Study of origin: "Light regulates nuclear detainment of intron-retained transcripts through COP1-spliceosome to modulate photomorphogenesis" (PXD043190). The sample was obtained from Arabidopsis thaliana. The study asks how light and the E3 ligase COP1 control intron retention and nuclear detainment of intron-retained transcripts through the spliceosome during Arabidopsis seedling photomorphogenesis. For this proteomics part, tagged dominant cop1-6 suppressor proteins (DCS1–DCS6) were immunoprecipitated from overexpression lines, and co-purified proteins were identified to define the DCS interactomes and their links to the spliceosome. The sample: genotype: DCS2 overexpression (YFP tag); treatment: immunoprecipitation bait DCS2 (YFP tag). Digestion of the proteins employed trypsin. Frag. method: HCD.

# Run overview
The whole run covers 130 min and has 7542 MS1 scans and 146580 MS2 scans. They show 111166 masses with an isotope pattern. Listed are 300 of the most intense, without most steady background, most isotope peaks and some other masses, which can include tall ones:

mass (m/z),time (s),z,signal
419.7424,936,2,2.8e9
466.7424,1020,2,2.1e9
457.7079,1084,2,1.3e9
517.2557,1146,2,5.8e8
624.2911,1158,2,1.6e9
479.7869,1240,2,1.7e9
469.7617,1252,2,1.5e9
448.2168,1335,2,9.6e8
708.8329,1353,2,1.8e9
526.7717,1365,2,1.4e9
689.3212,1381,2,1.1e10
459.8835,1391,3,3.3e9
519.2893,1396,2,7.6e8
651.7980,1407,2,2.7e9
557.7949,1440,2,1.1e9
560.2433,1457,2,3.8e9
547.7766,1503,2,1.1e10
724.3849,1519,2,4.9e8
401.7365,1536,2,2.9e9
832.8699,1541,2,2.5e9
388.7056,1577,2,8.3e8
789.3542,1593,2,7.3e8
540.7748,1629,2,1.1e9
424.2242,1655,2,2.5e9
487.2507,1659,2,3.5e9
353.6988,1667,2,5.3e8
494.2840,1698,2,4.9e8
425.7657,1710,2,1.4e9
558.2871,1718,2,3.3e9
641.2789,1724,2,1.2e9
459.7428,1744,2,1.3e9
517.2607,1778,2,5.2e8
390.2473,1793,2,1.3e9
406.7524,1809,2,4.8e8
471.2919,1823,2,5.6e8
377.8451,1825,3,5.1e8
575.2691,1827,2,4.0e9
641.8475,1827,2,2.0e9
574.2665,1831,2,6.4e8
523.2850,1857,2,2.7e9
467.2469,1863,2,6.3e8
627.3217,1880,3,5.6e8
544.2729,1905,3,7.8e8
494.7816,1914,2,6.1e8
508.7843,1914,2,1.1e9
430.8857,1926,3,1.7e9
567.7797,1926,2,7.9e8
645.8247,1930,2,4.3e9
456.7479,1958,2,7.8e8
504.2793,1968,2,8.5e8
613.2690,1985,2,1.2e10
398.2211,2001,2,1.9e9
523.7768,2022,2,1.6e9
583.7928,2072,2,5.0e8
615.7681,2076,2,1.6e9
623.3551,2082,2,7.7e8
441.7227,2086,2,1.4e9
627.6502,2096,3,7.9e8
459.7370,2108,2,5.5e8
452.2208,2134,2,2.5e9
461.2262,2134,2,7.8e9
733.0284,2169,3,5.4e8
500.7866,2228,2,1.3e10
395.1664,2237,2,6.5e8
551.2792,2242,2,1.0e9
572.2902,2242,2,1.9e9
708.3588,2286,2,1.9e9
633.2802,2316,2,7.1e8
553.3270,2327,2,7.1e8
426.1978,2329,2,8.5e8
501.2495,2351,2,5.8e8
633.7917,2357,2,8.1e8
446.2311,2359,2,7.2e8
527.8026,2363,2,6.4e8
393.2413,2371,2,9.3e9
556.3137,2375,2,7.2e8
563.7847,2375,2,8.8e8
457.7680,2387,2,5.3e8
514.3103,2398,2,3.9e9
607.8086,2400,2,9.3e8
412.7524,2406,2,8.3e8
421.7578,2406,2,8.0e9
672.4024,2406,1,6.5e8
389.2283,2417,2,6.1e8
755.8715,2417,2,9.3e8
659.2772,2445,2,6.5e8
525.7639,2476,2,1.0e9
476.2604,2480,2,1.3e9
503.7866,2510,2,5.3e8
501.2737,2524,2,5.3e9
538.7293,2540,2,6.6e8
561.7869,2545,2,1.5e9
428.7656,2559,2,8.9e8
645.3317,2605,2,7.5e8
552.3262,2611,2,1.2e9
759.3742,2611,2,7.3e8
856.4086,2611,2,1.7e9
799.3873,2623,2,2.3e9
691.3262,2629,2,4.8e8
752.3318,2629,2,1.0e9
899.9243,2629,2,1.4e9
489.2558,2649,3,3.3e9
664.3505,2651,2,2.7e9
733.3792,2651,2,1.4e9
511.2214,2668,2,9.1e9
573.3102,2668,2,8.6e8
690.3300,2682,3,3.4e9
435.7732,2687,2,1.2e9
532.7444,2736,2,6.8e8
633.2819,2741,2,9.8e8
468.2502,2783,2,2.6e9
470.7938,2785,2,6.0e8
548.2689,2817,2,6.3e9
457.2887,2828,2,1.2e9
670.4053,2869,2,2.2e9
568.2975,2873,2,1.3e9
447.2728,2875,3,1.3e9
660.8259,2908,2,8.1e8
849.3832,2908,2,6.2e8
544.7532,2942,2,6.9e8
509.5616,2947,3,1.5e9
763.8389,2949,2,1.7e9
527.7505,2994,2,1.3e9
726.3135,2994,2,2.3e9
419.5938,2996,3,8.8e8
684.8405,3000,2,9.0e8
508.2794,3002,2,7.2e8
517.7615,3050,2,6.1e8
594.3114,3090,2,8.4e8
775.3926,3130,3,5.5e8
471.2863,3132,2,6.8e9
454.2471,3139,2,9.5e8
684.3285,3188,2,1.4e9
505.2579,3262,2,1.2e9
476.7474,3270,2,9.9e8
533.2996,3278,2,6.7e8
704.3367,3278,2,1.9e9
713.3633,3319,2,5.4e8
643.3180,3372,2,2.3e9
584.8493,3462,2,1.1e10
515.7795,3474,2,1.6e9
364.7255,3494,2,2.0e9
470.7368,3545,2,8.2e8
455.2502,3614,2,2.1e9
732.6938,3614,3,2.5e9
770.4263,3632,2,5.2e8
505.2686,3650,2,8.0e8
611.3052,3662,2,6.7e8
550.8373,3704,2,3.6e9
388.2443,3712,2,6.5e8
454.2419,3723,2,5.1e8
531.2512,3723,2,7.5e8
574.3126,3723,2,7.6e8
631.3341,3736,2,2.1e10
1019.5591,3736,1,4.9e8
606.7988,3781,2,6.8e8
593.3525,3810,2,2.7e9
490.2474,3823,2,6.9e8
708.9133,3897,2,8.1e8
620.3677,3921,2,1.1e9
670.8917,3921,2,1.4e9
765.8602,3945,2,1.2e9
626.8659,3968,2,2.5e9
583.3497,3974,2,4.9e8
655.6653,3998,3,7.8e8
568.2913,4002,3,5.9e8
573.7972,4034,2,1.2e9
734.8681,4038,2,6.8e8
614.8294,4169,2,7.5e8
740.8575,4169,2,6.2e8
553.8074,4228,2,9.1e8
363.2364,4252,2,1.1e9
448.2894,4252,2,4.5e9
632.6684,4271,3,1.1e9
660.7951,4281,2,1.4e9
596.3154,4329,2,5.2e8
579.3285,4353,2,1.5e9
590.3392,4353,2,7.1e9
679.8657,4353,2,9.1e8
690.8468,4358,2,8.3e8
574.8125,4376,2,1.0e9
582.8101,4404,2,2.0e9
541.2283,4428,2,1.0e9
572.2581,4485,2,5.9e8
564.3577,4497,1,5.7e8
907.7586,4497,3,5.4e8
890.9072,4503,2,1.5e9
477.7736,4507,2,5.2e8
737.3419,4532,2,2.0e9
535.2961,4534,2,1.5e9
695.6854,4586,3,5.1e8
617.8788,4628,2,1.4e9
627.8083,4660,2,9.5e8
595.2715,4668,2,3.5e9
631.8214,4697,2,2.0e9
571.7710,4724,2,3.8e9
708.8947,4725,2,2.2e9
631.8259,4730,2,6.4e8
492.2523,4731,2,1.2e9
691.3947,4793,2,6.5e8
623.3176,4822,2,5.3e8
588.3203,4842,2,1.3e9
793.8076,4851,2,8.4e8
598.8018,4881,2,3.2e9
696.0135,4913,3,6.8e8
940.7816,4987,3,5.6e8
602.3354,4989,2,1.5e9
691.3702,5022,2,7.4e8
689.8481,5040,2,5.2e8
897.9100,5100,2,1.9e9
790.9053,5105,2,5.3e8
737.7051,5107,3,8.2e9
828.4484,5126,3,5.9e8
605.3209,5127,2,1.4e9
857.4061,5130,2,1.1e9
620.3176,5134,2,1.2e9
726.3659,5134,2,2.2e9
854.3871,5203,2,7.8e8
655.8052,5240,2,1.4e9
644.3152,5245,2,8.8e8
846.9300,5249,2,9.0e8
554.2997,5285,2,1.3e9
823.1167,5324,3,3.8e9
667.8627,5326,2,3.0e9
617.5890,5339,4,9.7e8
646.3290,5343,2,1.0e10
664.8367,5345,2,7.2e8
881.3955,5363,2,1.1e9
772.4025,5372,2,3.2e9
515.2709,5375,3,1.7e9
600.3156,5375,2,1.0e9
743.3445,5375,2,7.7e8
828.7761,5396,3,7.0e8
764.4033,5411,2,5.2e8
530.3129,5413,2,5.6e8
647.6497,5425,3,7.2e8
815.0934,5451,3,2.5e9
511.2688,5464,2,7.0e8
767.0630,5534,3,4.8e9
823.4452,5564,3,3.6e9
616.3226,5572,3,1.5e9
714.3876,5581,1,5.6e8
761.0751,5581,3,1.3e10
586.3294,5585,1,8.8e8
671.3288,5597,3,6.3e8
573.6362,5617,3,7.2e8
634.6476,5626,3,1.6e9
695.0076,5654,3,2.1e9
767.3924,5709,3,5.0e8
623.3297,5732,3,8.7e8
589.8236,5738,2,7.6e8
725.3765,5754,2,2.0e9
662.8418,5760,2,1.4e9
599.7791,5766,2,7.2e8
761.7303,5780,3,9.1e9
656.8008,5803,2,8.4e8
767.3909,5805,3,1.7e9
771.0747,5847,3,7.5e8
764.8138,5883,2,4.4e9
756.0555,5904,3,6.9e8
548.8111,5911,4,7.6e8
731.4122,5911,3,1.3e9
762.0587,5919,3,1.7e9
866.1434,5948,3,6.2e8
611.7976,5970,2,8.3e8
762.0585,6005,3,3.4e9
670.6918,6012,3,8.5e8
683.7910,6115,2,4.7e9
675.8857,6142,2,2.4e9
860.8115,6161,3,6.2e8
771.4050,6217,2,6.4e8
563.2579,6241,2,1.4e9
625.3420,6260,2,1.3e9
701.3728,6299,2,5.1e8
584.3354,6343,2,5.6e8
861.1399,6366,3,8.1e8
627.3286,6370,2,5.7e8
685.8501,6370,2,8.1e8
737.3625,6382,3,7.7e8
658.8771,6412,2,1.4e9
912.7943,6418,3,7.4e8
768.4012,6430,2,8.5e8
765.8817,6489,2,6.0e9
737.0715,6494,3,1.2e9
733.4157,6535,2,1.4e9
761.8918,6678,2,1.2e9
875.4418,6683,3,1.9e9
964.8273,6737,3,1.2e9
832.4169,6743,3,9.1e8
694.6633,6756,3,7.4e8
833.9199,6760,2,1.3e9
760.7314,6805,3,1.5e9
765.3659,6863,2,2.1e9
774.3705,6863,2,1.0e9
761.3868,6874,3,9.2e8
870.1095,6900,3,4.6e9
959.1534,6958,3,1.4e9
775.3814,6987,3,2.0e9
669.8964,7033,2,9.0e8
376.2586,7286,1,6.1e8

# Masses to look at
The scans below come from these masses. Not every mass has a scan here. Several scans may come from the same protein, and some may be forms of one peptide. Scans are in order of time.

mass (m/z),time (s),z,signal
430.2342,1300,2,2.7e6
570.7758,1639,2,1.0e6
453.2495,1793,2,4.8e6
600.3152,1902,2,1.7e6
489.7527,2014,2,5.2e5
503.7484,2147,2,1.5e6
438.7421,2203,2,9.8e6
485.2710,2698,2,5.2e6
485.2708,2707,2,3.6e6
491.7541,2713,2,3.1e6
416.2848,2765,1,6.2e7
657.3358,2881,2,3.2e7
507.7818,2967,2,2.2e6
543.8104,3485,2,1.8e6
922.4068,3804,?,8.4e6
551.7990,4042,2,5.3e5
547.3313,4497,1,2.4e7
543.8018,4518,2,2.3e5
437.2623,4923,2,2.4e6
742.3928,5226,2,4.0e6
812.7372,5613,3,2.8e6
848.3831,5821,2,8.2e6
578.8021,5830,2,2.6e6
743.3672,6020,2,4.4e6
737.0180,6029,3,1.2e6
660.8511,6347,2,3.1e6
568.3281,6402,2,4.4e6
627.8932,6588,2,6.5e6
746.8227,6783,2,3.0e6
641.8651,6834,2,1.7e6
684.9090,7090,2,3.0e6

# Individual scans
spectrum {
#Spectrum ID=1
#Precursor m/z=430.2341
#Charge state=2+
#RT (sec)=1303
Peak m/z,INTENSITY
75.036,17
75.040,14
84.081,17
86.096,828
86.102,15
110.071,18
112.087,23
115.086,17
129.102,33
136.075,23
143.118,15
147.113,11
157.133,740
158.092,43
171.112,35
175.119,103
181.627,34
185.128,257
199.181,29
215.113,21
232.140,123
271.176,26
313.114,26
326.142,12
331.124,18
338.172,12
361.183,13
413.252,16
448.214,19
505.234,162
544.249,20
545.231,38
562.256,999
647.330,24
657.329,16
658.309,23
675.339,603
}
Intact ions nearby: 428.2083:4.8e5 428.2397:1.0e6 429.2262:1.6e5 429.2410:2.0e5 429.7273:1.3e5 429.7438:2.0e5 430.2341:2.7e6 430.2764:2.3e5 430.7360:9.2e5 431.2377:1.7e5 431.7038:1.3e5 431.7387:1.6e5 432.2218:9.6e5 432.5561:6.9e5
Assignment: AIIGGSEGR
Assignment confidence: very strong, 99%
Alternatives: -
Matched peaks: 86.10 = imm(L/I); 112.09 = imm(R-NH3); 143.12 = internal IG-CO; 157.13 = a2; 158.09 = y1-NH3; 171.11 = internal IG; 175.12 = y1; 185.13 = b2; 215.11 = y2-NH3; 232.14 = y2; 331.12 = internal GGSE; 338.17 = y7++; 361.18 = y3; 448.21 = y4; 505.23 = y5; 544.25 = y6-H2O; 545.23 = y6-NH3; 562.26 = y6; 657.33 = y7-H2O; 658.31 = y7-NH3; 675.34 = y7

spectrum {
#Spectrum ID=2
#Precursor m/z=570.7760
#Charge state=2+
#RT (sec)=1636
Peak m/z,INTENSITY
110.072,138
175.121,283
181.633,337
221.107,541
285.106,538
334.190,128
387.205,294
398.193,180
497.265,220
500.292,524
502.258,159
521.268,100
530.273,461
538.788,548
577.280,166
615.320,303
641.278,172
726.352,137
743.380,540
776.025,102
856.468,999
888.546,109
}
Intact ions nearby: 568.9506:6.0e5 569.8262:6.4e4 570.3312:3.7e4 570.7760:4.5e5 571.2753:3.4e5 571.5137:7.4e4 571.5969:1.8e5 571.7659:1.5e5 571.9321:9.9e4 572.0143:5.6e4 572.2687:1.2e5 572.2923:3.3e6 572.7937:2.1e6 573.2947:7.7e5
Assignment: M[Oxidation]HLQDLPDR
Assignment confidence: very strong, 99%
Alternatives: -
Matched peaks: 110.07 = imm(H); 175.12 = y1; 221.11 = b2-CH4SO; 285.11 = b2; 387.21 = y3; 398.19 = b3; 497.27 = y8++; 500.29 = y4; 538.79 = p-CH4SO++; 577.28 = b5-CH4SO; 615.32 = y5; 641.28 = b5; 726.35 = y6-NH3; 743.38 = y6; 856.47 = y7

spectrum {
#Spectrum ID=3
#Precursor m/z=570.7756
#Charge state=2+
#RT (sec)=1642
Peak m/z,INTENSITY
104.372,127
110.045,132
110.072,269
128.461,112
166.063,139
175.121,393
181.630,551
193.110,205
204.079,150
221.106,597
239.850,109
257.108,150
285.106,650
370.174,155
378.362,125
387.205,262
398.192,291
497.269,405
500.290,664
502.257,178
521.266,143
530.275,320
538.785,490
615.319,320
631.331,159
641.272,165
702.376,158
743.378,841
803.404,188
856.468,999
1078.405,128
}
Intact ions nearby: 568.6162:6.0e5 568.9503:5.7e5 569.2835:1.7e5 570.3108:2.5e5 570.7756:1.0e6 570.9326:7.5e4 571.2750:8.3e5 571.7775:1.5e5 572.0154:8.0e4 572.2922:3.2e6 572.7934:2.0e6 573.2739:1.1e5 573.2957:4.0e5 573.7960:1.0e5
Same precursor as scan 2 and at about the same time. Shared peaks include that scan's b3, y1, y3, y4, y5, y6, y7 and y8++.
Assignment: M[Oxidation]HLQDLPDR
Assignment confidence: very strong, 99%
Alternatives: -
Matched peaks: 110.07 = imm(H); 175.12 = y1; 221.11 = b2-CH4SO; 257.11 = a2; 285.11 = b2; 370.17 = y3-NH3; 387.21 = y3; 398.19 = b3; 497.27 = y8++; 500.29 = y4; 538.79 = p-CH4SO++; 615.32 = y5; 743.38 = y6; 856.47 = y7

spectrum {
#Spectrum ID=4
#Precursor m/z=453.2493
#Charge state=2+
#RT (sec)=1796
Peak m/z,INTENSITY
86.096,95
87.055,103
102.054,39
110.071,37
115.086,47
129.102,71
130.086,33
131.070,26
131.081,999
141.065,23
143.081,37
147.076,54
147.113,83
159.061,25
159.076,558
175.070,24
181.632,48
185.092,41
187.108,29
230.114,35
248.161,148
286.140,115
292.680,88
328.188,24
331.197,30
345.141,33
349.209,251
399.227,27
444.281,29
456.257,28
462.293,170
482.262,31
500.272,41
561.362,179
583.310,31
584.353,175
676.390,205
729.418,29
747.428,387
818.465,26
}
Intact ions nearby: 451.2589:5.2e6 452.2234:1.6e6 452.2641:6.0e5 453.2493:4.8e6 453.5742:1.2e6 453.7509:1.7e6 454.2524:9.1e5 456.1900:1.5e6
Assignment: SAADVLTTK
Assignment confidence: very strong, 99%
Alternatives: -
Matched peaks: 86.10 = imm(L/I); 115.09 = internal AA-CO; 129.10 = y1-H2O; 130.09 = y1-NH3; 131.08 = a2; 141.07 = b2-H2O; 143.08 = internal AA; 147.11 = y1; 159.08 = b2; 230.11 = b3; 248.16 = y2; 286.14 = internal ADV; 328.19 = internal DVL; 331.20 = y3-H2O; 345.14 = b4; 349.21 = y3; 399.23 = internal ADVL; 444.28 = y4-H2O; 462.29 = y4; 561.36 = y5; 676.39 = y6; 729.42 = y7-H2O; 747.43 = y7; 818.47 = y8

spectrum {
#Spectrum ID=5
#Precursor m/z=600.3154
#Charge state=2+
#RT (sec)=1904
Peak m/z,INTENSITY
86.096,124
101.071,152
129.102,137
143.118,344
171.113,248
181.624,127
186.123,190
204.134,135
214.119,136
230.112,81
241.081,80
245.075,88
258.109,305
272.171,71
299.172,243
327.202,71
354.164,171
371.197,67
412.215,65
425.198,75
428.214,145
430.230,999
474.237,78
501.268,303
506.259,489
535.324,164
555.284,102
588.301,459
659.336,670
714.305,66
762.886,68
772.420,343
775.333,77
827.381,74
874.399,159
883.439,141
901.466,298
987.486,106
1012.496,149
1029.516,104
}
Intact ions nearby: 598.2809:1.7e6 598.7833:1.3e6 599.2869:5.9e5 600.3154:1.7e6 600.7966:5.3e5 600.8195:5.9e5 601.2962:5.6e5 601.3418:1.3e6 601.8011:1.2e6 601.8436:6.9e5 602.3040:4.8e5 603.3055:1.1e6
Assignment: AVQELASAPEGK
Assignment confidence: very strong, 99%
Alternatives: -
Matched peaks: 86.10 = imm(L/I); 101.07 = imm(Q); 129.10 = y1-H2O; 143.12 = a2; 171.11 = b2; 186.12 = y2-H2O; 204.13 = y2; 230.11 = internal ASA; 258.11 = internal QE; 299.17 = b3; 412.22 = y4-H2O; 428.21 = b4; 430.23 = y4; 501.27 = y5; 506.26 = y10-H2O++; 588.30 = y6; 659.34 = y7; 772.42 = y8; 901.47 = y9; 1012.50 = y10-NH3; 1029.52 = y10

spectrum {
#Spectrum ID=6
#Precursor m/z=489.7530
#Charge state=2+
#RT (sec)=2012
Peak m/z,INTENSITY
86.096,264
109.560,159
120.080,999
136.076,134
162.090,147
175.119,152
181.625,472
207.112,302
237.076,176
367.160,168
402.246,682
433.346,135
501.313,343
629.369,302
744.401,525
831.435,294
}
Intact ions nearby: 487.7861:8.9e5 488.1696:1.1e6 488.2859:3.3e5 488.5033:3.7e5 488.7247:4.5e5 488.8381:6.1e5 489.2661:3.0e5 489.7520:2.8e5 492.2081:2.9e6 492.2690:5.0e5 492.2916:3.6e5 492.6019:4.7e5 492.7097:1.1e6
Assignment: FSDQVGAVR
Assignment confidence: very strong, 99%
Alternatives: -
Matched peaks: 120.08 = imm(F); 175.12 = y1; 207.11 = a2; 402.25 = y4; 501.31 = y5; 629.37 = y6; 744.40 = y7; 831.44 = y8

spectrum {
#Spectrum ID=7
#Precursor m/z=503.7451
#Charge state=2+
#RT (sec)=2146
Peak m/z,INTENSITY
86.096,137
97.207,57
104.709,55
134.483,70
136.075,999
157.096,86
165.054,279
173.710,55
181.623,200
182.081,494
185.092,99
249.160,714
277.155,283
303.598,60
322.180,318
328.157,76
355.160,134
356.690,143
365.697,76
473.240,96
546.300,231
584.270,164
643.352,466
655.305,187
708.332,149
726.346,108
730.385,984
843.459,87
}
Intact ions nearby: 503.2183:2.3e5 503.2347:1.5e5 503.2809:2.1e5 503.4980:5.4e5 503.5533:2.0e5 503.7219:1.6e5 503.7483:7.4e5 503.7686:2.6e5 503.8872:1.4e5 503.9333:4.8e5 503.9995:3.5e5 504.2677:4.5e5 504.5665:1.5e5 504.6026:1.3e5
Assignment: TPEQQAAVY
Assignment confidence: very strong, 99%
Alternatives: -
Matched peaks: 136.08 = imm(Y); 182.08 = y1; 328.16 = b3; 355.16 = internal PEQ; 584.27 = b5; 655.31 = b6; 708.33 = b7-H2O; 726.35 = b7

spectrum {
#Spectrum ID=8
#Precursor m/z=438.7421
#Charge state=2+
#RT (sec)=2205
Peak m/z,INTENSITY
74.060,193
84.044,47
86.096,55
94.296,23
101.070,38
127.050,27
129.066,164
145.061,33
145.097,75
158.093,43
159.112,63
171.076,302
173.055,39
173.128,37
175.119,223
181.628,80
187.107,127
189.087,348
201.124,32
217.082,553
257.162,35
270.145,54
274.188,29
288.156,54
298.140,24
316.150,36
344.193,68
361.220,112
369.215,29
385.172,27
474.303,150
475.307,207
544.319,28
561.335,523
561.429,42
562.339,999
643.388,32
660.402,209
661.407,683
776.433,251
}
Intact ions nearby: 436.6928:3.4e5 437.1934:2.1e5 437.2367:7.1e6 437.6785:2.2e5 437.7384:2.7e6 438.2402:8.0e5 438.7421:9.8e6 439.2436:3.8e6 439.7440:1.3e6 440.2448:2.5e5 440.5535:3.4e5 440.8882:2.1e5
Assignment: TDVSLSVR
Assignment confidence: very strong, 99%
Alternatives: -
Matched peaks: 74.06 = a1; 86.10 = imm(L/I); 158.09 = y1-NH3; 159.11 = internal VS-CO; 173.13 = internal SL-CO; 175.12 = y1; 187.11 = internal VS; 189.09 = a2; 201.12 = internal SL; 217.08 = b2; 257.16 = y2-NH3; 274.19 = y2; 288.16 = a3; 298.14 = b3-H2O; 316.15 = b3; 344.19 = y3-NH3; 361.22 = y3; 385.17 = b4-H2O; 474.30 = y4; 561.34 = y5; 660.40 = y6

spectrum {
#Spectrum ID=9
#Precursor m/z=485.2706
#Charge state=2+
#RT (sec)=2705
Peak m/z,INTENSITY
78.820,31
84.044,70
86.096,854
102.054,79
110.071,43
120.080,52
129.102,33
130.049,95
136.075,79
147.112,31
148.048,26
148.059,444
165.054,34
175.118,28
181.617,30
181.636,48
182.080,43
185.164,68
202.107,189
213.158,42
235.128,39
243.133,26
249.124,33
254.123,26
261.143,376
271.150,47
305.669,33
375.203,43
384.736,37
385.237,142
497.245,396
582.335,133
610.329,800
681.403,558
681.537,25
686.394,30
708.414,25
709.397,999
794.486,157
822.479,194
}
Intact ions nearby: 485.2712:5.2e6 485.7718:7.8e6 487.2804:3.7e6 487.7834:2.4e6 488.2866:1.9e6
Assignment: RNPEIVLE
Assignment confidence: very strong, 98%
Alternatives: -
Matched peaks: 84.04 = imm(E-H2O); 86.10 = imm(L/I); 102.05 = imm(E); 130.05 = y1-H2O; 148.06 = y1; 185.16 = internal IV-CO; 213.16 = internal IV; 243.13 = y2-H2O; 249.12 = b4++; 254.12 = b2-NH3; 261.14 = y2; 271.15 = b2; 305.67 = b5++; 497.25 = b4; 582.34 = a5; 610.33 = b5; 681.40 = a6; 709.40 = b6; 794.49 = a7; 822.48 = b7

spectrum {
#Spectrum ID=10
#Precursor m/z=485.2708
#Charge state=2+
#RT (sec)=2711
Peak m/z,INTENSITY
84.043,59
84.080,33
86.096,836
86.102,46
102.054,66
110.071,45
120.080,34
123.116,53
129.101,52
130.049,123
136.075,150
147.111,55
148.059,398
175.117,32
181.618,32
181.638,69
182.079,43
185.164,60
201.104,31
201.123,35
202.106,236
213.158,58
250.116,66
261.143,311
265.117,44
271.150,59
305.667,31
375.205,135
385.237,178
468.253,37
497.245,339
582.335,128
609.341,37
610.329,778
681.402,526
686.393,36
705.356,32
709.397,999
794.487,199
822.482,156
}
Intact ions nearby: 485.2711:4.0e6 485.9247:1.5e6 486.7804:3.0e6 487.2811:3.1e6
Same precursor as scan 9 and at about the same time. Shared peaks include scan 9's b2, b4, b5, b5++, b6, b7, y1 and y2.
Assignment: RNPEIVLE
Assignment confidence: very strong, 98%
Alternatives: -
Matched peaks: 84.04 = imm(E-H2O); 86.10 = imm(L/I); 102.05 = imm(E); 130.05 = y1-H2O; 148.06 = y1; 185.16 = internal IV-CO; 213.16 = internal IV; 261.14 = y2; 271.15 = b2; 305.67 = b5++; 497.25 = b4; 582.34 = a5; 610.33 = b5; 681.40 = a6; 709.40 = b6; 794.49 = a7; 822.48 = b7

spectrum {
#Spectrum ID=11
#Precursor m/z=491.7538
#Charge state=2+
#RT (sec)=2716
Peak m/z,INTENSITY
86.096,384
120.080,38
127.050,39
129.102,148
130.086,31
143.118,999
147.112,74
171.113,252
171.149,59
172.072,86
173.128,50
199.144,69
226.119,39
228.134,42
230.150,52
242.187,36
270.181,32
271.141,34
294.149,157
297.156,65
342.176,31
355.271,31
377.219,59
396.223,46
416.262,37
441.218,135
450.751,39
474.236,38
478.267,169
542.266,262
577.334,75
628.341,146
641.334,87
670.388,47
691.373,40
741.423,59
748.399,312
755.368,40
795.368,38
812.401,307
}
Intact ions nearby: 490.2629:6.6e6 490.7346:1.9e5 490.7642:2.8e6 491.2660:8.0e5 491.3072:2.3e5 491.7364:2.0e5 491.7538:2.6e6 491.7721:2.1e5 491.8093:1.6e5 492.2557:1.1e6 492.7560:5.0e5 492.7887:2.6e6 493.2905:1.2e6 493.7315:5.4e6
Assignment: GLGNVTFM[Oxidation]K
Assignment confidence: very strong, 99%
Alternatives: -
Matched peaks: 86.10 = imm(L/I); 120.08 = imm(F); 129.10 = y1-H2O; 130.09 = y1-NH3; 143.12 = a2; 147.11 = y1; 171.11 = b2; 172.07 = internal GN; 228.13 = b3; 230.15 = y2-CH4SO; 271.14 = internal GNV; 294.15 = y2; 342.18 = b4; 377.22 = y3-CH4SO; 441.22 = y3; 478.27 = y4-CH4SO; 542.27 = y4; 577.33 = y5-CH4SO; 641.33 = y5; 691.37 = y6-CH4SO; 748.40 = y7-CH4SO; 755.37 = y6; 795.37 = y7-NH3; 812.40 = y7

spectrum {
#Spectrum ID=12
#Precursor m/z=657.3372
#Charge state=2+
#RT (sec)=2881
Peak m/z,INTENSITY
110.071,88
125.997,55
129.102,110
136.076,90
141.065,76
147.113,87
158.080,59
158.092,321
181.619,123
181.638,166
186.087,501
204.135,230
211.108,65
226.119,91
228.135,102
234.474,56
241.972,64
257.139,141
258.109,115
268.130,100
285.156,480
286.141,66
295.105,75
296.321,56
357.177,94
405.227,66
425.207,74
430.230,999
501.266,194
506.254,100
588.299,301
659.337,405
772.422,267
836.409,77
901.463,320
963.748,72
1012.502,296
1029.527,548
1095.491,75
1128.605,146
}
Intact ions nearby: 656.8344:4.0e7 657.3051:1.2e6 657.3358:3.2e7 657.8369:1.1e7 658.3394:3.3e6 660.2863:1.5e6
Compared with scan 5, the neutral mass is about 114.04 Da heavier. Shared peaks include scan 5's y2, y4, y5, y6, y7, y8, y9 and y10. Shifted by that mass: that scan's b2 to 285.16 (b3 here).
Assignment: NAVQELASAPEGK
Assignment confidence: very strong, 99%
Alternatives: -
Matched peaks: 129.10 = y1-H2O; 147.11 = y1; 158.09 = a2; 186.09 = b2; 204.14 = y2; 228.14 = internal VQ; 258.11 = internal QE; 268.13 = b3-NH3; 285.16 = b3; 286.14 = y6-NH3++; 357.18 = internal VQE; 430.23 = y4; 501.27 = y5; 588.30 = y6; 659.34 = y7; 772.42 = y8; 901.46 = y9; 1012.50 = y10-NH3; 1029.53 = y10

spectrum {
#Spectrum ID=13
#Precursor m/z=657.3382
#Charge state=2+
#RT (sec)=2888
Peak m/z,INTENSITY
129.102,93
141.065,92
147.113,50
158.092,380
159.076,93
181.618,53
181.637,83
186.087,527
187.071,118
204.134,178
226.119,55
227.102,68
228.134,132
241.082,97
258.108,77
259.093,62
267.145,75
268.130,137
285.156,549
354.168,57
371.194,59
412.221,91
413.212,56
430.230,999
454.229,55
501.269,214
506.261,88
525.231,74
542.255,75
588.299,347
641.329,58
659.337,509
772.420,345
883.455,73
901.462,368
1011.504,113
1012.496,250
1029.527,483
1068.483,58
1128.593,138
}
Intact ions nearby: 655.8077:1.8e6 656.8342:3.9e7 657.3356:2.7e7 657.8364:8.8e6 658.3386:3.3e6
Same precursor as scan 12 and at about the same time. The peaks in common include that scan's y2, y4, y5, y6, y7, y8, y9 and y10.
Assignment: NAVQELASAPEGK
Assignment confidence: very strong, 99%
Alternatives: -
Matched peaks: 129.10 = y1-H2O; 141.07 = internal AS-H2O; 147.11 = y1; 158.09 = a2; 159.08 = internal AS; 186.09 = b2; 187.07 = internal EG; 204.13 = y2; 227.10 = internal PE; 228.13 = internal VQ; 258.11 = internal QE; 267.15 = b3-H2O; 268.13 = b3-NH3; 285.16 = b3; 371.19 = internal QEL; 412.22 = y4-H2O; 413.21 = b4; 430.23 = y4; 501.27 = y5; 506.26 = y10-H2O++; 525.23 = b5-NH3; 542.26 = b5; 588.30 = y6; 641.33 = y7-H2O; 659.34 = y7; 772.42 = y8; 883.46 = y9-H2O; 901.46 = y9; 1011.50 = y10-H2O; 1012.50 = y10-NH3; 1029.53 = y10; 1128.59 = y11

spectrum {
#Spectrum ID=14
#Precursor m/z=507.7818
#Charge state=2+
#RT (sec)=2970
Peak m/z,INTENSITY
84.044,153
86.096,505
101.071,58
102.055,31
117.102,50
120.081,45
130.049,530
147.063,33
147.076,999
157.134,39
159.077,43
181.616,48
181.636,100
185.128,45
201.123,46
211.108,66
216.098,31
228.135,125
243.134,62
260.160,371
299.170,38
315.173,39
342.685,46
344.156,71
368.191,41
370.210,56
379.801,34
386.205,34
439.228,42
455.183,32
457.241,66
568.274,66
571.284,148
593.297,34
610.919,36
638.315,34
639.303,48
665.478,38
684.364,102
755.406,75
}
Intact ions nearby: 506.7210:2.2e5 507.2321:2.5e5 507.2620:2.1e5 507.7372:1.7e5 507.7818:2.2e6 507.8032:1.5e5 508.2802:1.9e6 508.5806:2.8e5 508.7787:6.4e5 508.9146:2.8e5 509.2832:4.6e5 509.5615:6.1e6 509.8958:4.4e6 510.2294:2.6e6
Assignment: VQSAGQLALQ
Assignment confidence: very strong, 99%
Alternatives: -
Matched peaks: 84.04 = imm(Q-NH3); 86.10 = imm(L/I); 101.07 = imm(Q); 130.05 = y1-NH3; 147.08 = y1; 157.13 = internal LA-CO; 159.08 = internal SA; 185.13 = internal LA; 211.11 = b2-NH3; 216.10 = internal QS; 228.14 = b2; 243.13 = y2-NH3; 260.16 = y2; 299.17 = internal GQL; 344.16 = internal QSAG; 368.19 = b4-H2O; 370.21 = internal AGQL; 386.21 = b4; 571.28 = b6; 684.36 = b7; 755.41 = b8

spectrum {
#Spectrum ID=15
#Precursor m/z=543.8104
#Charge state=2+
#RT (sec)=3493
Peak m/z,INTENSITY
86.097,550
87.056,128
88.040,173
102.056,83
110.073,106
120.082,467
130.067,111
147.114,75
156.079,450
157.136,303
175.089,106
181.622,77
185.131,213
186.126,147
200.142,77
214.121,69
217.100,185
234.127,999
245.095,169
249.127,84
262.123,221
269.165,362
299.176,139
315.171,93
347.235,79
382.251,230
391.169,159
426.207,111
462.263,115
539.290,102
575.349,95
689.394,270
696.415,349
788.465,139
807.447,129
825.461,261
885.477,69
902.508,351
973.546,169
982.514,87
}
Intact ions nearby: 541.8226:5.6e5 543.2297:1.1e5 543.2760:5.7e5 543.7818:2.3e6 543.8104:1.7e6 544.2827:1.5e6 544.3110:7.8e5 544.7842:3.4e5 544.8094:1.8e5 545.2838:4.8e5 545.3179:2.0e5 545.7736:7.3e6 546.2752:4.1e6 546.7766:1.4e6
Assignment: LANVNIDLSK
Assignment confidence: very strong, 99%
Alternatives: -
Matched peaks: 86.10 = imm(L/I); 87.06 = imm(N); 88.04 = imm(D); 147.11 = y1; 157.14 = a2; 185.13 = b2; 299.18 = b3; 347.24 = y3; 462.26 = y4; 575.35 = y5; 689.39 = y6; 788.47 = y7; 885.48 = y8-NH3; 902.51 = y8; 973.55 = y9

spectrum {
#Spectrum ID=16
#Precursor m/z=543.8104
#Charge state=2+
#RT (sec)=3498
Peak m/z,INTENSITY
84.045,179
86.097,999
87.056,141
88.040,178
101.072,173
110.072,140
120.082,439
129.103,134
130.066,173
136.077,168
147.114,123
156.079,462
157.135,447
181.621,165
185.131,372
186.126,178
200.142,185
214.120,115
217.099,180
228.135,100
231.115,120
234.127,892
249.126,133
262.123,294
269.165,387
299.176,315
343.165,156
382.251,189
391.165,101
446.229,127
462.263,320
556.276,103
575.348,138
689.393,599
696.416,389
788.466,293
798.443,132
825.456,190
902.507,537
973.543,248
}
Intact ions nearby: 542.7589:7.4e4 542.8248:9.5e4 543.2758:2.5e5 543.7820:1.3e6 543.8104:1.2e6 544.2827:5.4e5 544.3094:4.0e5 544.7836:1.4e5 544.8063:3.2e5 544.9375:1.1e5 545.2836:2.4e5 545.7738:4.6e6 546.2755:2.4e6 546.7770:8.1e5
The same precursor as scan 15 and at about the same time. Recurring here: scan 15's b3, y1, y4, y5, y6, y7, y8 and y9.
Assignment: LANVNIDLSK
Assignment confidence: very strong, 99%
Alternatives: -
Matched peaks: 86.10 = imm(L/I); 87.06 = imm(N); 88.04 = imm(D); 129.10 = y1-H2O; 147.11 = y1; 157.14 = a2; 185.13 = b2; 186.13 = internal NV-CO; 214.12 = internal NV; 299.18 = b3; 343.17 = internal NID; 462.26 = y4; 575.35 = y5; 689.39 = y6; 788.47 = y7; 902.51 = y8; 973.54 = y9

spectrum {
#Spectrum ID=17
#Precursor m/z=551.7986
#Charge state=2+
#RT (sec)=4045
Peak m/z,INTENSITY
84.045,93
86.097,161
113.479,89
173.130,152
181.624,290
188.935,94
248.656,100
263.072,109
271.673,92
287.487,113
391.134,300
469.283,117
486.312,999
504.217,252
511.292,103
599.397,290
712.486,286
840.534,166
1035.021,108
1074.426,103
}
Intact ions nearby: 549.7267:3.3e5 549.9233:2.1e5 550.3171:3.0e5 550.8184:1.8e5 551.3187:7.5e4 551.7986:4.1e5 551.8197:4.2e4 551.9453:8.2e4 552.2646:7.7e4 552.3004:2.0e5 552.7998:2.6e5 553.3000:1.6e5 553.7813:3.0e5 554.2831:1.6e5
Assignment: M[Oxidation]DQLIPTIR
Assignment confidence: very strong, 99%
Alternatives: -
Matched peaks: 84.05 = imm(Q-NH3); 86.10 = imm(L/I); 263.07 = b2; 391.13 = b3; 469.28 = y4-NH3; 486.31 = y4; 504.22 = b4; 599.40 = y5; 712.49 = y6; 840.53 = y7

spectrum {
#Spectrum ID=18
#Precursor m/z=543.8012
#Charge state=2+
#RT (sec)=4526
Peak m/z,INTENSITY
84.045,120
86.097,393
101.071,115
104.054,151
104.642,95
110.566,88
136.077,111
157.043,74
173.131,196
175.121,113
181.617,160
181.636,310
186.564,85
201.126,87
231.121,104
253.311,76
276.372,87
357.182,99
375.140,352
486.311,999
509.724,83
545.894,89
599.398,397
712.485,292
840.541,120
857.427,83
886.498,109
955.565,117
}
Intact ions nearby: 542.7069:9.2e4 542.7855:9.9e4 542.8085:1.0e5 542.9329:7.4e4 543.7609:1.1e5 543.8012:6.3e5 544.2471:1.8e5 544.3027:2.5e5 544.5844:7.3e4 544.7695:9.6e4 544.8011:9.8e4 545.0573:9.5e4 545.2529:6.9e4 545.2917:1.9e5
Relative to scan 17, the neutral mass is about 15.99 Da lighter. The peaks in common include that scan's y4, y5, y6 and y7. Moved by the same mass: scan 17's b3 to 375.14.
Assignment: MDQLIPTIR
Assignment confidence: very strong, 99%
Alternatives: -
Matched peaks: 84.05 = imm(Q-NH3); 86.10 = imm(L/I); 101.07 = imm(Q); 104.05 = imm(M); 175.12 = y1; 357.18 = internal DQL; 375.14 = b3; 486.31 = y4; 599.40 = y5; 712.49 = y6; 840.54 = y7; 955.57 = y8

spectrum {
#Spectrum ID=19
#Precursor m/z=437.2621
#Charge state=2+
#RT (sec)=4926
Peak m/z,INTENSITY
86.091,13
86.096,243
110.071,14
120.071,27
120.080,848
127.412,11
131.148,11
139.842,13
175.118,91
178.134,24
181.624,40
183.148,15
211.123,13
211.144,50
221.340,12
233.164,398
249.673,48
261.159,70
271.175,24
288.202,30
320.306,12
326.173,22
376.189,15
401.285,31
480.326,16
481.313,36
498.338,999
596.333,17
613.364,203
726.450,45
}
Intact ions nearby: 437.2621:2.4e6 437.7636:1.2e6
Assignment: FLDPLLR
Assignment confidence: very strong, 99%
Alternatives: -
Matched peaks: 86.10 = imm(L/I); 120.08 = imm(F); 175.12 = y1; 183.15 = internal PL-CO; 211.14 = internal PL; 233.16 = a2; 249.67 = y4++; 261.16 = b2; 271.18 = y2-NH3; 288.20 = y2; 326.17 = internal LDP; 376.19 = b3; 401.29 = y3; 480.33 = y4-H2O; 481.31 = y4-NH3; 498.34 = y4; 596.33 = y5-NH3; 613.36 = y5; 726.45 = y6

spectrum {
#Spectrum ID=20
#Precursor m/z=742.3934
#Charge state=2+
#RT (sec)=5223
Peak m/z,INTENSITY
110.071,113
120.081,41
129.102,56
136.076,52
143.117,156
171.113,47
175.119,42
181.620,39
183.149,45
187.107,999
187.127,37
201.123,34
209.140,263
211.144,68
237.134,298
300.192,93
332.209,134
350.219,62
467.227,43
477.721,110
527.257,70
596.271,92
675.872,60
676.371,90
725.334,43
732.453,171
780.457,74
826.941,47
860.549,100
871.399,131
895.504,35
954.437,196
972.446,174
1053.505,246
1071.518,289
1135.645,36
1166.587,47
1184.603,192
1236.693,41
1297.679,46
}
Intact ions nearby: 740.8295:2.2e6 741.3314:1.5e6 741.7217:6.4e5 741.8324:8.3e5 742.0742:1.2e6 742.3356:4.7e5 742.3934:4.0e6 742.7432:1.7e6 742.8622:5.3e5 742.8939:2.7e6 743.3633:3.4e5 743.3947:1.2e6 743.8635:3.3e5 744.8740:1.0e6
Assignment: LSHEEFQTVILPA
Assignment confidence: very strong, 99%
Alternatives: -
Matched peaks: 110.07 = imm(H); 120.08 = imm(F); 183.15 = internal LP-CO; 187.11 = y2; 201.12 = b2; 211.14 = internal LP; 300.19 = y3; 467.23 = b4; 477.72 = b8-H2O++; 527.26 = b9-H2O++; 596.27 = b5; 725.33 = b6-H2O; 871.40 = b7; 954.44 = b8-H2O; 972.45 = b8; 1053.51 = b9-H2O; 1071.52 = b9; 1166.59 = b10-H2O; 1184.60 = b10; 1297.68 = b11

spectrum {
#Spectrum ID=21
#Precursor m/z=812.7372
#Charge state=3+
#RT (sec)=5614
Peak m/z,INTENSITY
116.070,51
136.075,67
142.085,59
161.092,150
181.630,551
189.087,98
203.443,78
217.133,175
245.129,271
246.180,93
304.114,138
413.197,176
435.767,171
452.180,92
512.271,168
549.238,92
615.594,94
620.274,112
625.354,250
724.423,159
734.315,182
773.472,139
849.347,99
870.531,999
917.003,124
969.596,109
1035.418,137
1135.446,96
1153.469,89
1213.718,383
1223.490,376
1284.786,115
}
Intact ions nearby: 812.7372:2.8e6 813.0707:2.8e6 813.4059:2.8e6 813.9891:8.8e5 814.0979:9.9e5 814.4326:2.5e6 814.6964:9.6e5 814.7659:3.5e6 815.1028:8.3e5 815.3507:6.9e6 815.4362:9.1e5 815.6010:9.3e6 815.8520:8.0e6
Assignment: TSDADNPADHQAPFVPSVEVLVK
Assignment confidence: strong, 90%
Alternatives: -
Matched peaks: 161.09 = a2; 189.09 = b2; 217.13 = internal PF-CO; 245.13 = internal PF; 246.18 = y2; 304.11 = b3; 435.77 = y8++; 512.27 = internal PSVEV; 549.24 = internal PADHQ; 620.27 = internal PADHQA; 625.35 = internal PSVEVL; 734.32 = b14++; 773.47 = y7; 870.53 = y8; 917.00 = y17++; 969.60 = y9; 1213.72 = y11; 1223.49 = b12

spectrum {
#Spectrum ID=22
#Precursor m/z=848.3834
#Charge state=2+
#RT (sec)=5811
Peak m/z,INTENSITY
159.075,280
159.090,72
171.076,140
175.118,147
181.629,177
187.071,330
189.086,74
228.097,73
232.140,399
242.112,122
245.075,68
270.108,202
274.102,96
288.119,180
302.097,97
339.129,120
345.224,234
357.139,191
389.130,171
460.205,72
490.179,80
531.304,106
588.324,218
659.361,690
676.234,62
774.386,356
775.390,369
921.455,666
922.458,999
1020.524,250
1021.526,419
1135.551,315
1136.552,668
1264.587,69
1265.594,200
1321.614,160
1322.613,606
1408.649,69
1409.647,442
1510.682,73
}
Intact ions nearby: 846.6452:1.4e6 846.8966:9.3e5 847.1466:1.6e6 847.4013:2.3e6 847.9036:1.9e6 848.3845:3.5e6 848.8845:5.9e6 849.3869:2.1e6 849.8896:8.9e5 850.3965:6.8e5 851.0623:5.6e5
Assignment: DATSGEDVFDAGWIGR
Assignment confidence: very strong, 99%
Alternatives: -
Matched peaks: 159.08 = a2; 159.09 = imm(W); 171.08 = internal TS-H2O; 175.12 = y1; 187.07 = b2; 189.09 = internal TS; 232.14 = y2; 245.08 = internal ED; 270.11 = b3-H2O; 274.10 = internal SGE; 288.12 = b3; 302.10 = internal GED; 345.22 = y3; 357.14 = b4-H2O; 389.13 = internal SGED; 531.30 = y4; 588.32 = y5; 659.36 = y6; 676.23 = b7; 774.39 = y7; 921.46 = y8; 1020.52 = y9; 1135.55 = y10; 1264.59 = y11; 1321.61 = y12; 1408.65 = y13

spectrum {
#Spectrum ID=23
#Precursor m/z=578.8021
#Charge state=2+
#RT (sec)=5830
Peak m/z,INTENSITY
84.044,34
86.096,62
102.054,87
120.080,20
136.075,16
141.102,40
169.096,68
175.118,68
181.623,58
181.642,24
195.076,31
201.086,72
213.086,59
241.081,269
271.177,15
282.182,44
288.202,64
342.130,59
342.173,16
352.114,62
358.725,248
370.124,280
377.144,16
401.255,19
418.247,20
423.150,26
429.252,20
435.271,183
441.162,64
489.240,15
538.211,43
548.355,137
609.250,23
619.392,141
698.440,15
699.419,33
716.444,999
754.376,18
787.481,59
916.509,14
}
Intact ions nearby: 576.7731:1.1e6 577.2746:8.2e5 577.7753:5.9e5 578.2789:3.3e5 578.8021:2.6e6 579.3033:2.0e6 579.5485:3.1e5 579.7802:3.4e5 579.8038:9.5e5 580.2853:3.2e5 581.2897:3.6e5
Assignment: [Gln->pyro-Glu]-QEEAPALFLR
Assignment confidence: very strong, 99%
Alternatives: -
Matched peaks: 84.04 = a1; 86.10 = imm(L/I); 102.05 = imm(E); 120.08 = imm(F); 141.10 = internal AP-CO; 169.10 = internal AP; 175.12 = y1; 201.09 = internal EA; 213.09 = a2; 241.08 = b2; 271.18 = y2-NH3; 282.18 = internal PAL; 288.20 = y2; 342.13 = a3; 352.11 = b3-H2O; 358.73 = y6++; 370.12 = b3; 418.25 = y3-NH3; 423.15 = b4-H2O; 429.25 = internal PALF; 435.27 = y3; 441.16 = b4; 538.21 = b5; 548.36 = y4; 609.25 = b6; 619.39 = y5; 699.42 = y6-NH3; 716.44 = y6; 787.48 = y7

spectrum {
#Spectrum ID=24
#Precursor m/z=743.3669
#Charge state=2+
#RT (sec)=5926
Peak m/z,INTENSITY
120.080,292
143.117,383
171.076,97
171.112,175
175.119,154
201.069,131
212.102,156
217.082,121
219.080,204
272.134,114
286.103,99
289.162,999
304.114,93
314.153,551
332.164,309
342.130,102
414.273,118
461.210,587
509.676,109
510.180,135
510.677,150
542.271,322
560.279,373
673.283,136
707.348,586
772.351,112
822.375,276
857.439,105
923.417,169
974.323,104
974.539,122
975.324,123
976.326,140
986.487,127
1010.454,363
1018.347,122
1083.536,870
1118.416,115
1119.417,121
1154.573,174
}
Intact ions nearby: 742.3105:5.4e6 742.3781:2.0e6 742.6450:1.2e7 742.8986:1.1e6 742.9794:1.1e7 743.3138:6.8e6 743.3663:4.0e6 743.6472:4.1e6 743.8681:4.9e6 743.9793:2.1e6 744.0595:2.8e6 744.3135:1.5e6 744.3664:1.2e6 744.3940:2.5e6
Assignment: MSLAPEDTFTVFK
Assignment confidence: strong, 90%
Alternatives: -
Matched peaks: 120.08 = imm(F); 201.07 = b2-H2O; 219.08 = b2; 314.15 = b3-H2O; 332.16 = b3; 342.13 = internal PED; 542.27 = y9++; 857.44 = y7; 986.49 = y8; 1083.54 = y9; 1154.57 = y10

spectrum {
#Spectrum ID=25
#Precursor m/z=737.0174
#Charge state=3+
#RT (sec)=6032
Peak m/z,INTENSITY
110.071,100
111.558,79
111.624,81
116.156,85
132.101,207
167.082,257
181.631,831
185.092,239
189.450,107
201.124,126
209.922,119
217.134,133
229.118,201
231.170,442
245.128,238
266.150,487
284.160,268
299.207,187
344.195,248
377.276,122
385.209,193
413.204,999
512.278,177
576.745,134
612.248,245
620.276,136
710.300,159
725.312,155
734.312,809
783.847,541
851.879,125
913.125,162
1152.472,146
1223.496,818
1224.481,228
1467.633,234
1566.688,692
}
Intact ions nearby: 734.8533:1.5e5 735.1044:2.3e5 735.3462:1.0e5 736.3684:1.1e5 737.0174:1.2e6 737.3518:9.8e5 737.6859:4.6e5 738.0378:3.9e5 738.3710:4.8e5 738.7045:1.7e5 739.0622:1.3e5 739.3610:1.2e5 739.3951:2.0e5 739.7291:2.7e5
Assignment: TSDADNPADHQAPFVPSVEVL
Assignment confidence: strong, 90%
Alternatives: -
Matched peaks: 110.07 = imm(H); 132.10 = y1; 167.08 = internal PS-H2O; 185.09 = internal PS; 201.12 = internal VE-CO; 217.13 = internal PF-CO; 229.12 = internal VE; 231.17 = y2; 245.13 = internal PF; 266.15 = internal VPS-H2O; 284.16 = internal VPS; 344.20 = internal PFV; 413.20 = internal PSVE; 612.25 = b12++; 620.28 = internal PADHQA; 725.31 = b14-H2O++; 734.31 = b14++; 783.85 = b15++; 1152.47 = b11; 1223.50 = b12; 1467.63 = b14; 1566.69 = b15

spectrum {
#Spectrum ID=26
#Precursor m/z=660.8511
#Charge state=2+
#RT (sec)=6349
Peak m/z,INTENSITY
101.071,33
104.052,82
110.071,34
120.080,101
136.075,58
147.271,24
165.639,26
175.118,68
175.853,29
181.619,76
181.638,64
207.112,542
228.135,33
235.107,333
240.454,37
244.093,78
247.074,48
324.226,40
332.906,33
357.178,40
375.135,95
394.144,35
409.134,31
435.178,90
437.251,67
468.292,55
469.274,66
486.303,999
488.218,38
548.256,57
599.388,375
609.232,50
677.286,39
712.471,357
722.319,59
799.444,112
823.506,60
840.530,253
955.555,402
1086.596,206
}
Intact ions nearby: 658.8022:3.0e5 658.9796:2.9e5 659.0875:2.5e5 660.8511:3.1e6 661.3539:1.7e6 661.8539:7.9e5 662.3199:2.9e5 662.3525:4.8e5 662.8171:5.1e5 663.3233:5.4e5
Against scan 18, the neutral mass is about 234.10 Da heavier. Recurring here: scan 18's y1, y4, y5, y6, y7 and y8. Shifted by that mass: scan 18's b3 to 609.23 (b5 here).
Assignment: SFMDQLIPTIR
Assignment confidence: very strong, 99%
Alternatives: -
Matched peaks: 101.07 = imm(Q); 104.05 = imm(M); 120.08 = imm(F); 175.12 = y1; 207.11 = a2; 235.11 = b2; 244.09 = internal DQ; 247.07 = internal MD; 324.23 = internal LIP; 357.18 = internal DQL; 375.14 = internal MDQ; 394.14 = internal FMD; 468.29 = y4-H2O; 469.27 = y4-NH3; 486.30 = y4; 488.22 = internal MDQL; 599.39 = y5; 609.23 = b5; 712.47 = y6; 722.32 = b6; 823.51 = y7-NH3; 840.53 = y7; 955.56 = y8; 1086.60 = y9

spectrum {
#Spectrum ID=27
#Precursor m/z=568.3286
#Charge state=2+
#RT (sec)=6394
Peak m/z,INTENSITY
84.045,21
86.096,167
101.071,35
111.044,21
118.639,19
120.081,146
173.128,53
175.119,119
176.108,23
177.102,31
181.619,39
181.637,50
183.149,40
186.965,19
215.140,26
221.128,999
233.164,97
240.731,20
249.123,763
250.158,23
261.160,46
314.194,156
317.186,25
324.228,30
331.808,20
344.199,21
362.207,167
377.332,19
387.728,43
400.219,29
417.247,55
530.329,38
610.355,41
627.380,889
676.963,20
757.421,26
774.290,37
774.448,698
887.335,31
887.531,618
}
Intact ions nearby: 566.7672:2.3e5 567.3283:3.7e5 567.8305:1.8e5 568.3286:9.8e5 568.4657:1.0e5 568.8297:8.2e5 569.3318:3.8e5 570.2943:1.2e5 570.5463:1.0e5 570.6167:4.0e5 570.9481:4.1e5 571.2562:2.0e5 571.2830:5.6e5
Assignment: TFIFPILER
Assignment confidence: very strong, 99%
Alternatives: -
Matched peaks: 84.05 = imm(E-H2O); 86.10 = imm(L/I); 120.08 = imm(F); 175.12 = y1; 221.13 = a2; 233.16 = internal FI-CO; 249.12 = b2; 261.16 = internal FI; 314.19 = y5++; 324.23 = internal PIL; 344.20 = b3-H2O; 362.21 = b3; 387.73 = y6++; 400.22 = y3-NH3; 417.25 = y3; 530.33 = y4; 610.36 = y5-NH3; 627.38 = y5; 757.42 = y6-NH3; 774.45 = y6; 887.53 = y7

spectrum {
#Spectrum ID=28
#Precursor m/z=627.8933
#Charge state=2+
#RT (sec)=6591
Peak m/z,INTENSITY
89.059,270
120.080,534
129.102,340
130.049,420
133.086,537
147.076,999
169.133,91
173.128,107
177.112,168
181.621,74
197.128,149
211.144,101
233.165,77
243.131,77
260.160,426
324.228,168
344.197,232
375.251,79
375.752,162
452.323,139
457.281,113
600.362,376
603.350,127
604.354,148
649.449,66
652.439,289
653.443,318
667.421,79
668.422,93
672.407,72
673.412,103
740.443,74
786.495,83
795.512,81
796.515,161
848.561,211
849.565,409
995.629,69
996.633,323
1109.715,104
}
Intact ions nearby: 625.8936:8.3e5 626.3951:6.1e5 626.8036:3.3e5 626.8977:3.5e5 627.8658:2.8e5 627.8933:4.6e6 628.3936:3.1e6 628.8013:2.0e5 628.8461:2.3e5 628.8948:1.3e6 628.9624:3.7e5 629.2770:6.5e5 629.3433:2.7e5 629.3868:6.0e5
Assignment: SLKPLLPVFLQ
Assignment confidence: very strong, 99%
Alternatives: -
Matched peaks: 120.08 = imm(F); 130.05 = y1-NH3; 147.08 = y1; 173.13 = a2; 243.13 = y2-NH3; 260.16 = y2; 324.23 = internal PLL; 344.20 = internal PVF; 375.25 = b7++; 452.32 = internal LKPL; 457.28 = internal LPVF; 603.35 = y5; 652.44 = b6; 667.42 = internal PLLPVF; 848.56 = b8; 995.63 = b9

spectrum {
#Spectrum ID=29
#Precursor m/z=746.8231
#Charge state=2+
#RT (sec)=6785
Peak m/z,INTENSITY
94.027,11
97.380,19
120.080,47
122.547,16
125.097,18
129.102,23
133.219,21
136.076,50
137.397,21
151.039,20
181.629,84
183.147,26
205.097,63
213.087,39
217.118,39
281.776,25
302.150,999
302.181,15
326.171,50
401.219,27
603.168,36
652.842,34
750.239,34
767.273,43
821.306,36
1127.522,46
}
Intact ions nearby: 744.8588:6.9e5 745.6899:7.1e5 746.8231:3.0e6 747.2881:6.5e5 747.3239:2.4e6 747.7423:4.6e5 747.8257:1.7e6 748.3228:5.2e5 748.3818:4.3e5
Assignment: GM[Oxidation]GEDNFPDLVPW
Assignment confidence: moderate, 80%
Alternatives: -
Matched peaks: 120.08 = imm(F); 205.10 = y1; 213.09 = internal PD; 302.15 = y2; 326.17 = internal PDL; 401.22 = y3; 603.17 = b6-NH3; 750.24 = b7-NH3; 767.27 = b7

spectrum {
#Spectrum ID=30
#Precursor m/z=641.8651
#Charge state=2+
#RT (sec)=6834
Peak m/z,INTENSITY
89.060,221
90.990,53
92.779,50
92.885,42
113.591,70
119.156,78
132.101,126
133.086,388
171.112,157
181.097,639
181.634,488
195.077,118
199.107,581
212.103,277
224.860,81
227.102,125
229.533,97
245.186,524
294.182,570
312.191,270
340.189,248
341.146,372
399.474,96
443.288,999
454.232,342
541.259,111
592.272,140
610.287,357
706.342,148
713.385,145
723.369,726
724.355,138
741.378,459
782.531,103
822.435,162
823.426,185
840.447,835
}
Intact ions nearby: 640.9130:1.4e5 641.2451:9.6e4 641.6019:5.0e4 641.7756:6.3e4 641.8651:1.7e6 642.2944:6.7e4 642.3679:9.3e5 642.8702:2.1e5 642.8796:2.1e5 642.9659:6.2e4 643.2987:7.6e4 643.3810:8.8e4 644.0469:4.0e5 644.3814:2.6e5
Assignment: NPEISSLVPTLL
Assignment confidence: very strong, 99%
Alternatives: -
Matched peaks: 132.10 = y1; 171.11 = internal PT-CO; 181.10 = internal PT-H2O; 195.08 = b2-NH3; 199.11 = internal PT; 212.10 = b2; 227.10 = internal PE; 245.19 = y2; 294.18 = internal PTL-H2O; 312.19 = internal PTL; 340.19 = internal PEI; 341.15 = b3; 443.29 = y4; 454.23 = b4; 541.26 = b5; 610.29 = b6-H2O; 713.39 = a7; 723.37 = b7-H2O; 724.36 = b7-NH3; 741.38 = b7; 822.44 = b8-H2O; 823.43 = b8-NH3; 840.45 = b8

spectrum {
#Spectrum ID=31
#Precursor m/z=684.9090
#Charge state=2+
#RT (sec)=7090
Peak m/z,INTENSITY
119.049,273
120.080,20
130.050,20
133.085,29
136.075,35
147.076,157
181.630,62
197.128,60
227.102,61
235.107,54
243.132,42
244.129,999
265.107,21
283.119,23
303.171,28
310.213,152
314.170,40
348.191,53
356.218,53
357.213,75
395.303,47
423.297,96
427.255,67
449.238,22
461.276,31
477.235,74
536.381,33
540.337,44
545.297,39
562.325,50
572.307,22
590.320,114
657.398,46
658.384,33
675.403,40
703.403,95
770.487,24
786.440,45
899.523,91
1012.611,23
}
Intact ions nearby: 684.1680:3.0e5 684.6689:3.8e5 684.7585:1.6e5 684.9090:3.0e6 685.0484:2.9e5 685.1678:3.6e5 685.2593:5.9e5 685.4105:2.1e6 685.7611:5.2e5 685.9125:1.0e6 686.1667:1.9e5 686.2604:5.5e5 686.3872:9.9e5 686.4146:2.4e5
Assignment: YALELLPVILPQ
Assignment confidence: very strong, 99%
Alternatives: -
Matched peaks: 130.05 = y1-NH3; 136.08 = imm(Y); 147.08 = y1; 197.13 = internal PV; 227.10 = y2-NH3; 235.11 = b2; 243.13 = internal LE; 244.13 = y2; 310.21 = internal LPV; 314.17 = internal ALE; 348.19 = b3; 356.22 = internal LEL; 357.21 = y3; 423.30 = internal LLPV; 427.26 = internal ALEL; 449.24 = a4; 477.24 = b4; 562.33 = a5; 572.31 = b5-H2O; 590.32 = b5; 675.40 = a6; 703.40 = b6; 899.52 = b8; 1012.61 = b9

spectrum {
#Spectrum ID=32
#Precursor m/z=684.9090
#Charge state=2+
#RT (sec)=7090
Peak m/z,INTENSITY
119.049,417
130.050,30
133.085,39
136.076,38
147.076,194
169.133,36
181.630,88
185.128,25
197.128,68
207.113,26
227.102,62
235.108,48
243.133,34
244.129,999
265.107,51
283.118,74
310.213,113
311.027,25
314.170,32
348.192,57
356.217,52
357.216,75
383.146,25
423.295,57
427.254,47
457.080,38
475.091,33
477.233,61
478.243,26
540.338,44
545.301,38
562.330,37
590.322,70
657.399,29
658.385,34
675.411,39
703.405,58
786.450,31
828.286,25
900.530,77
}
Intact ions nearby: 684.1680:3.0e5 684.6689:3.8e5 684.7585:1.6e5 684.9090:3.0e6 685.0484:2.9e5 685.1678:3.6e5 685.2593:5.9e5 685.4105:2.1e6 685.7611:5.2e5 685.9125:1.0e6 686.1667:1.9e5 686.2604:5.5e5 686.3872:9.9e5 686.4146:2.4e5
The same precursor as scan 31 and at about the same time. Shared peaks include that scan's b2, b3, b4, b5, b6, y1, y2 and y3.
Assignment: YALELLPVILPQ
Assignment confidence: very strong, 99%
Alternatives: -
Matched peaks: 130.05 = y1-NH3; 136.08 = imm(Y); 147.08 = y1; 169.13 = internal PV-CO; 185.13 = internal AL; 197.13 = internal PV; 207.11 = a2; 227.10 = y2-NH3; 235.11 = b2; 243.13 = internal LE; 244.13 = y2; 310.21 = internal LPV; 314.17 = internal ALE; 348.19 = b3; 356.22 = internal LEL; 357.22 = y3; 423.30 = internal LLPV; 427.25 = internal ALEL; 477.23 = b4; 590.32 = b5; 675.41 = a6; 703.41 = b6

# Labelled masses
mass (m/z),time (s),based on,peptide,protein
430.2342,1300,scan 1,AIIGGSEGR,ILA
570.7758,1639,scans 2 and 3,M[Oxidation]HLQDLPDR,ILA
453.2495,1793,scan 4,SAADVLTTK,ILA
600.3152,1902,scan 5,AVQELASAPEGK,ILA
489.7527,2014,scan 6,FSDQVGAVR,ILA
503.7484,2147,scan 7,TPEQQAAVY,ILA
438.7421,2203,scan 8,TDVSLSVR,ILA
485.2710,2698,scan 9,RNPEIVLE,ILA
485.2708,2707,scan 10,RNPEIVLE,ILA
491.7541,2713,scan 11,GLGNVTFM[Oxidation]K,ILA
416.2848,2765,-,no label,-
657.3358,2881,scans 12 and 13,NAVQELASAPEGK,ILA
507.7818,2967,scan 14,VQSAGQLALQ,ILA
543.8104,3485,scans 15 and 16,LANVNIDLSK,ILA
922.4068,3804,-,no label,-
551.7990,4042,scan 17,M[Oxidation]DQLIPTIR,ILA
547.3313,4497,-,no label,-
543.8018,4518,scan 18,MDQLIPTIR,ILA
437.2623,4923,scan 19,FLDPLLR,ILA
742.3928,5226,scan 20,LSHEEFQTVILPA,ILA
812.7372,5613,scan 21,TSDADNPADHQAPFVPSVEVLVK,ILA
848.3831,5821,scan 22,DATSGEDVFDAGWIGR,ILA
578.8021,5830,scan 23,[Gln->pyro-Glu]-QEEAPALFLR,ILA
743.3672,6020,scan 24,MSLAPEDTFTVFK,ILA
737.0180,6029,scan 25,TSDADNPADHQAPFVPSVEVL,ILA
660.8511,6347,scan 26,SFMDQLIPTIR,ILA
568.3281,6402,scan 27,TFIFPILER,a variant or close relative of ILA
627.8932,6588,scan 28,SLKPLLPVFLQ,ILA
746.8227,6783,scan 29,GM[Oxidation]GEDNFPDLVPW (uncertain),"ILA, if the peptide is right"
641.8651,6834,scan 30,NPEISSLVPTLL,ILA
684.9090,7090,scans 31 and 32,YALELLPVILPQ,ILA

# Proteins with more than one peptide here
- Scans 1, 2, 3, 4, 5, 6, 7, 8, 9, 10, 11, 12, 13, 14, 15, 16, 17, 18, 19, 20, 21, 22, 23, 24, 25, 26, 27, 28, 30, 31 and 32: 25 peptides of Protein ILITYHIA (ILA, F4I893) or of its close relatives. Scan 29 may belong here too.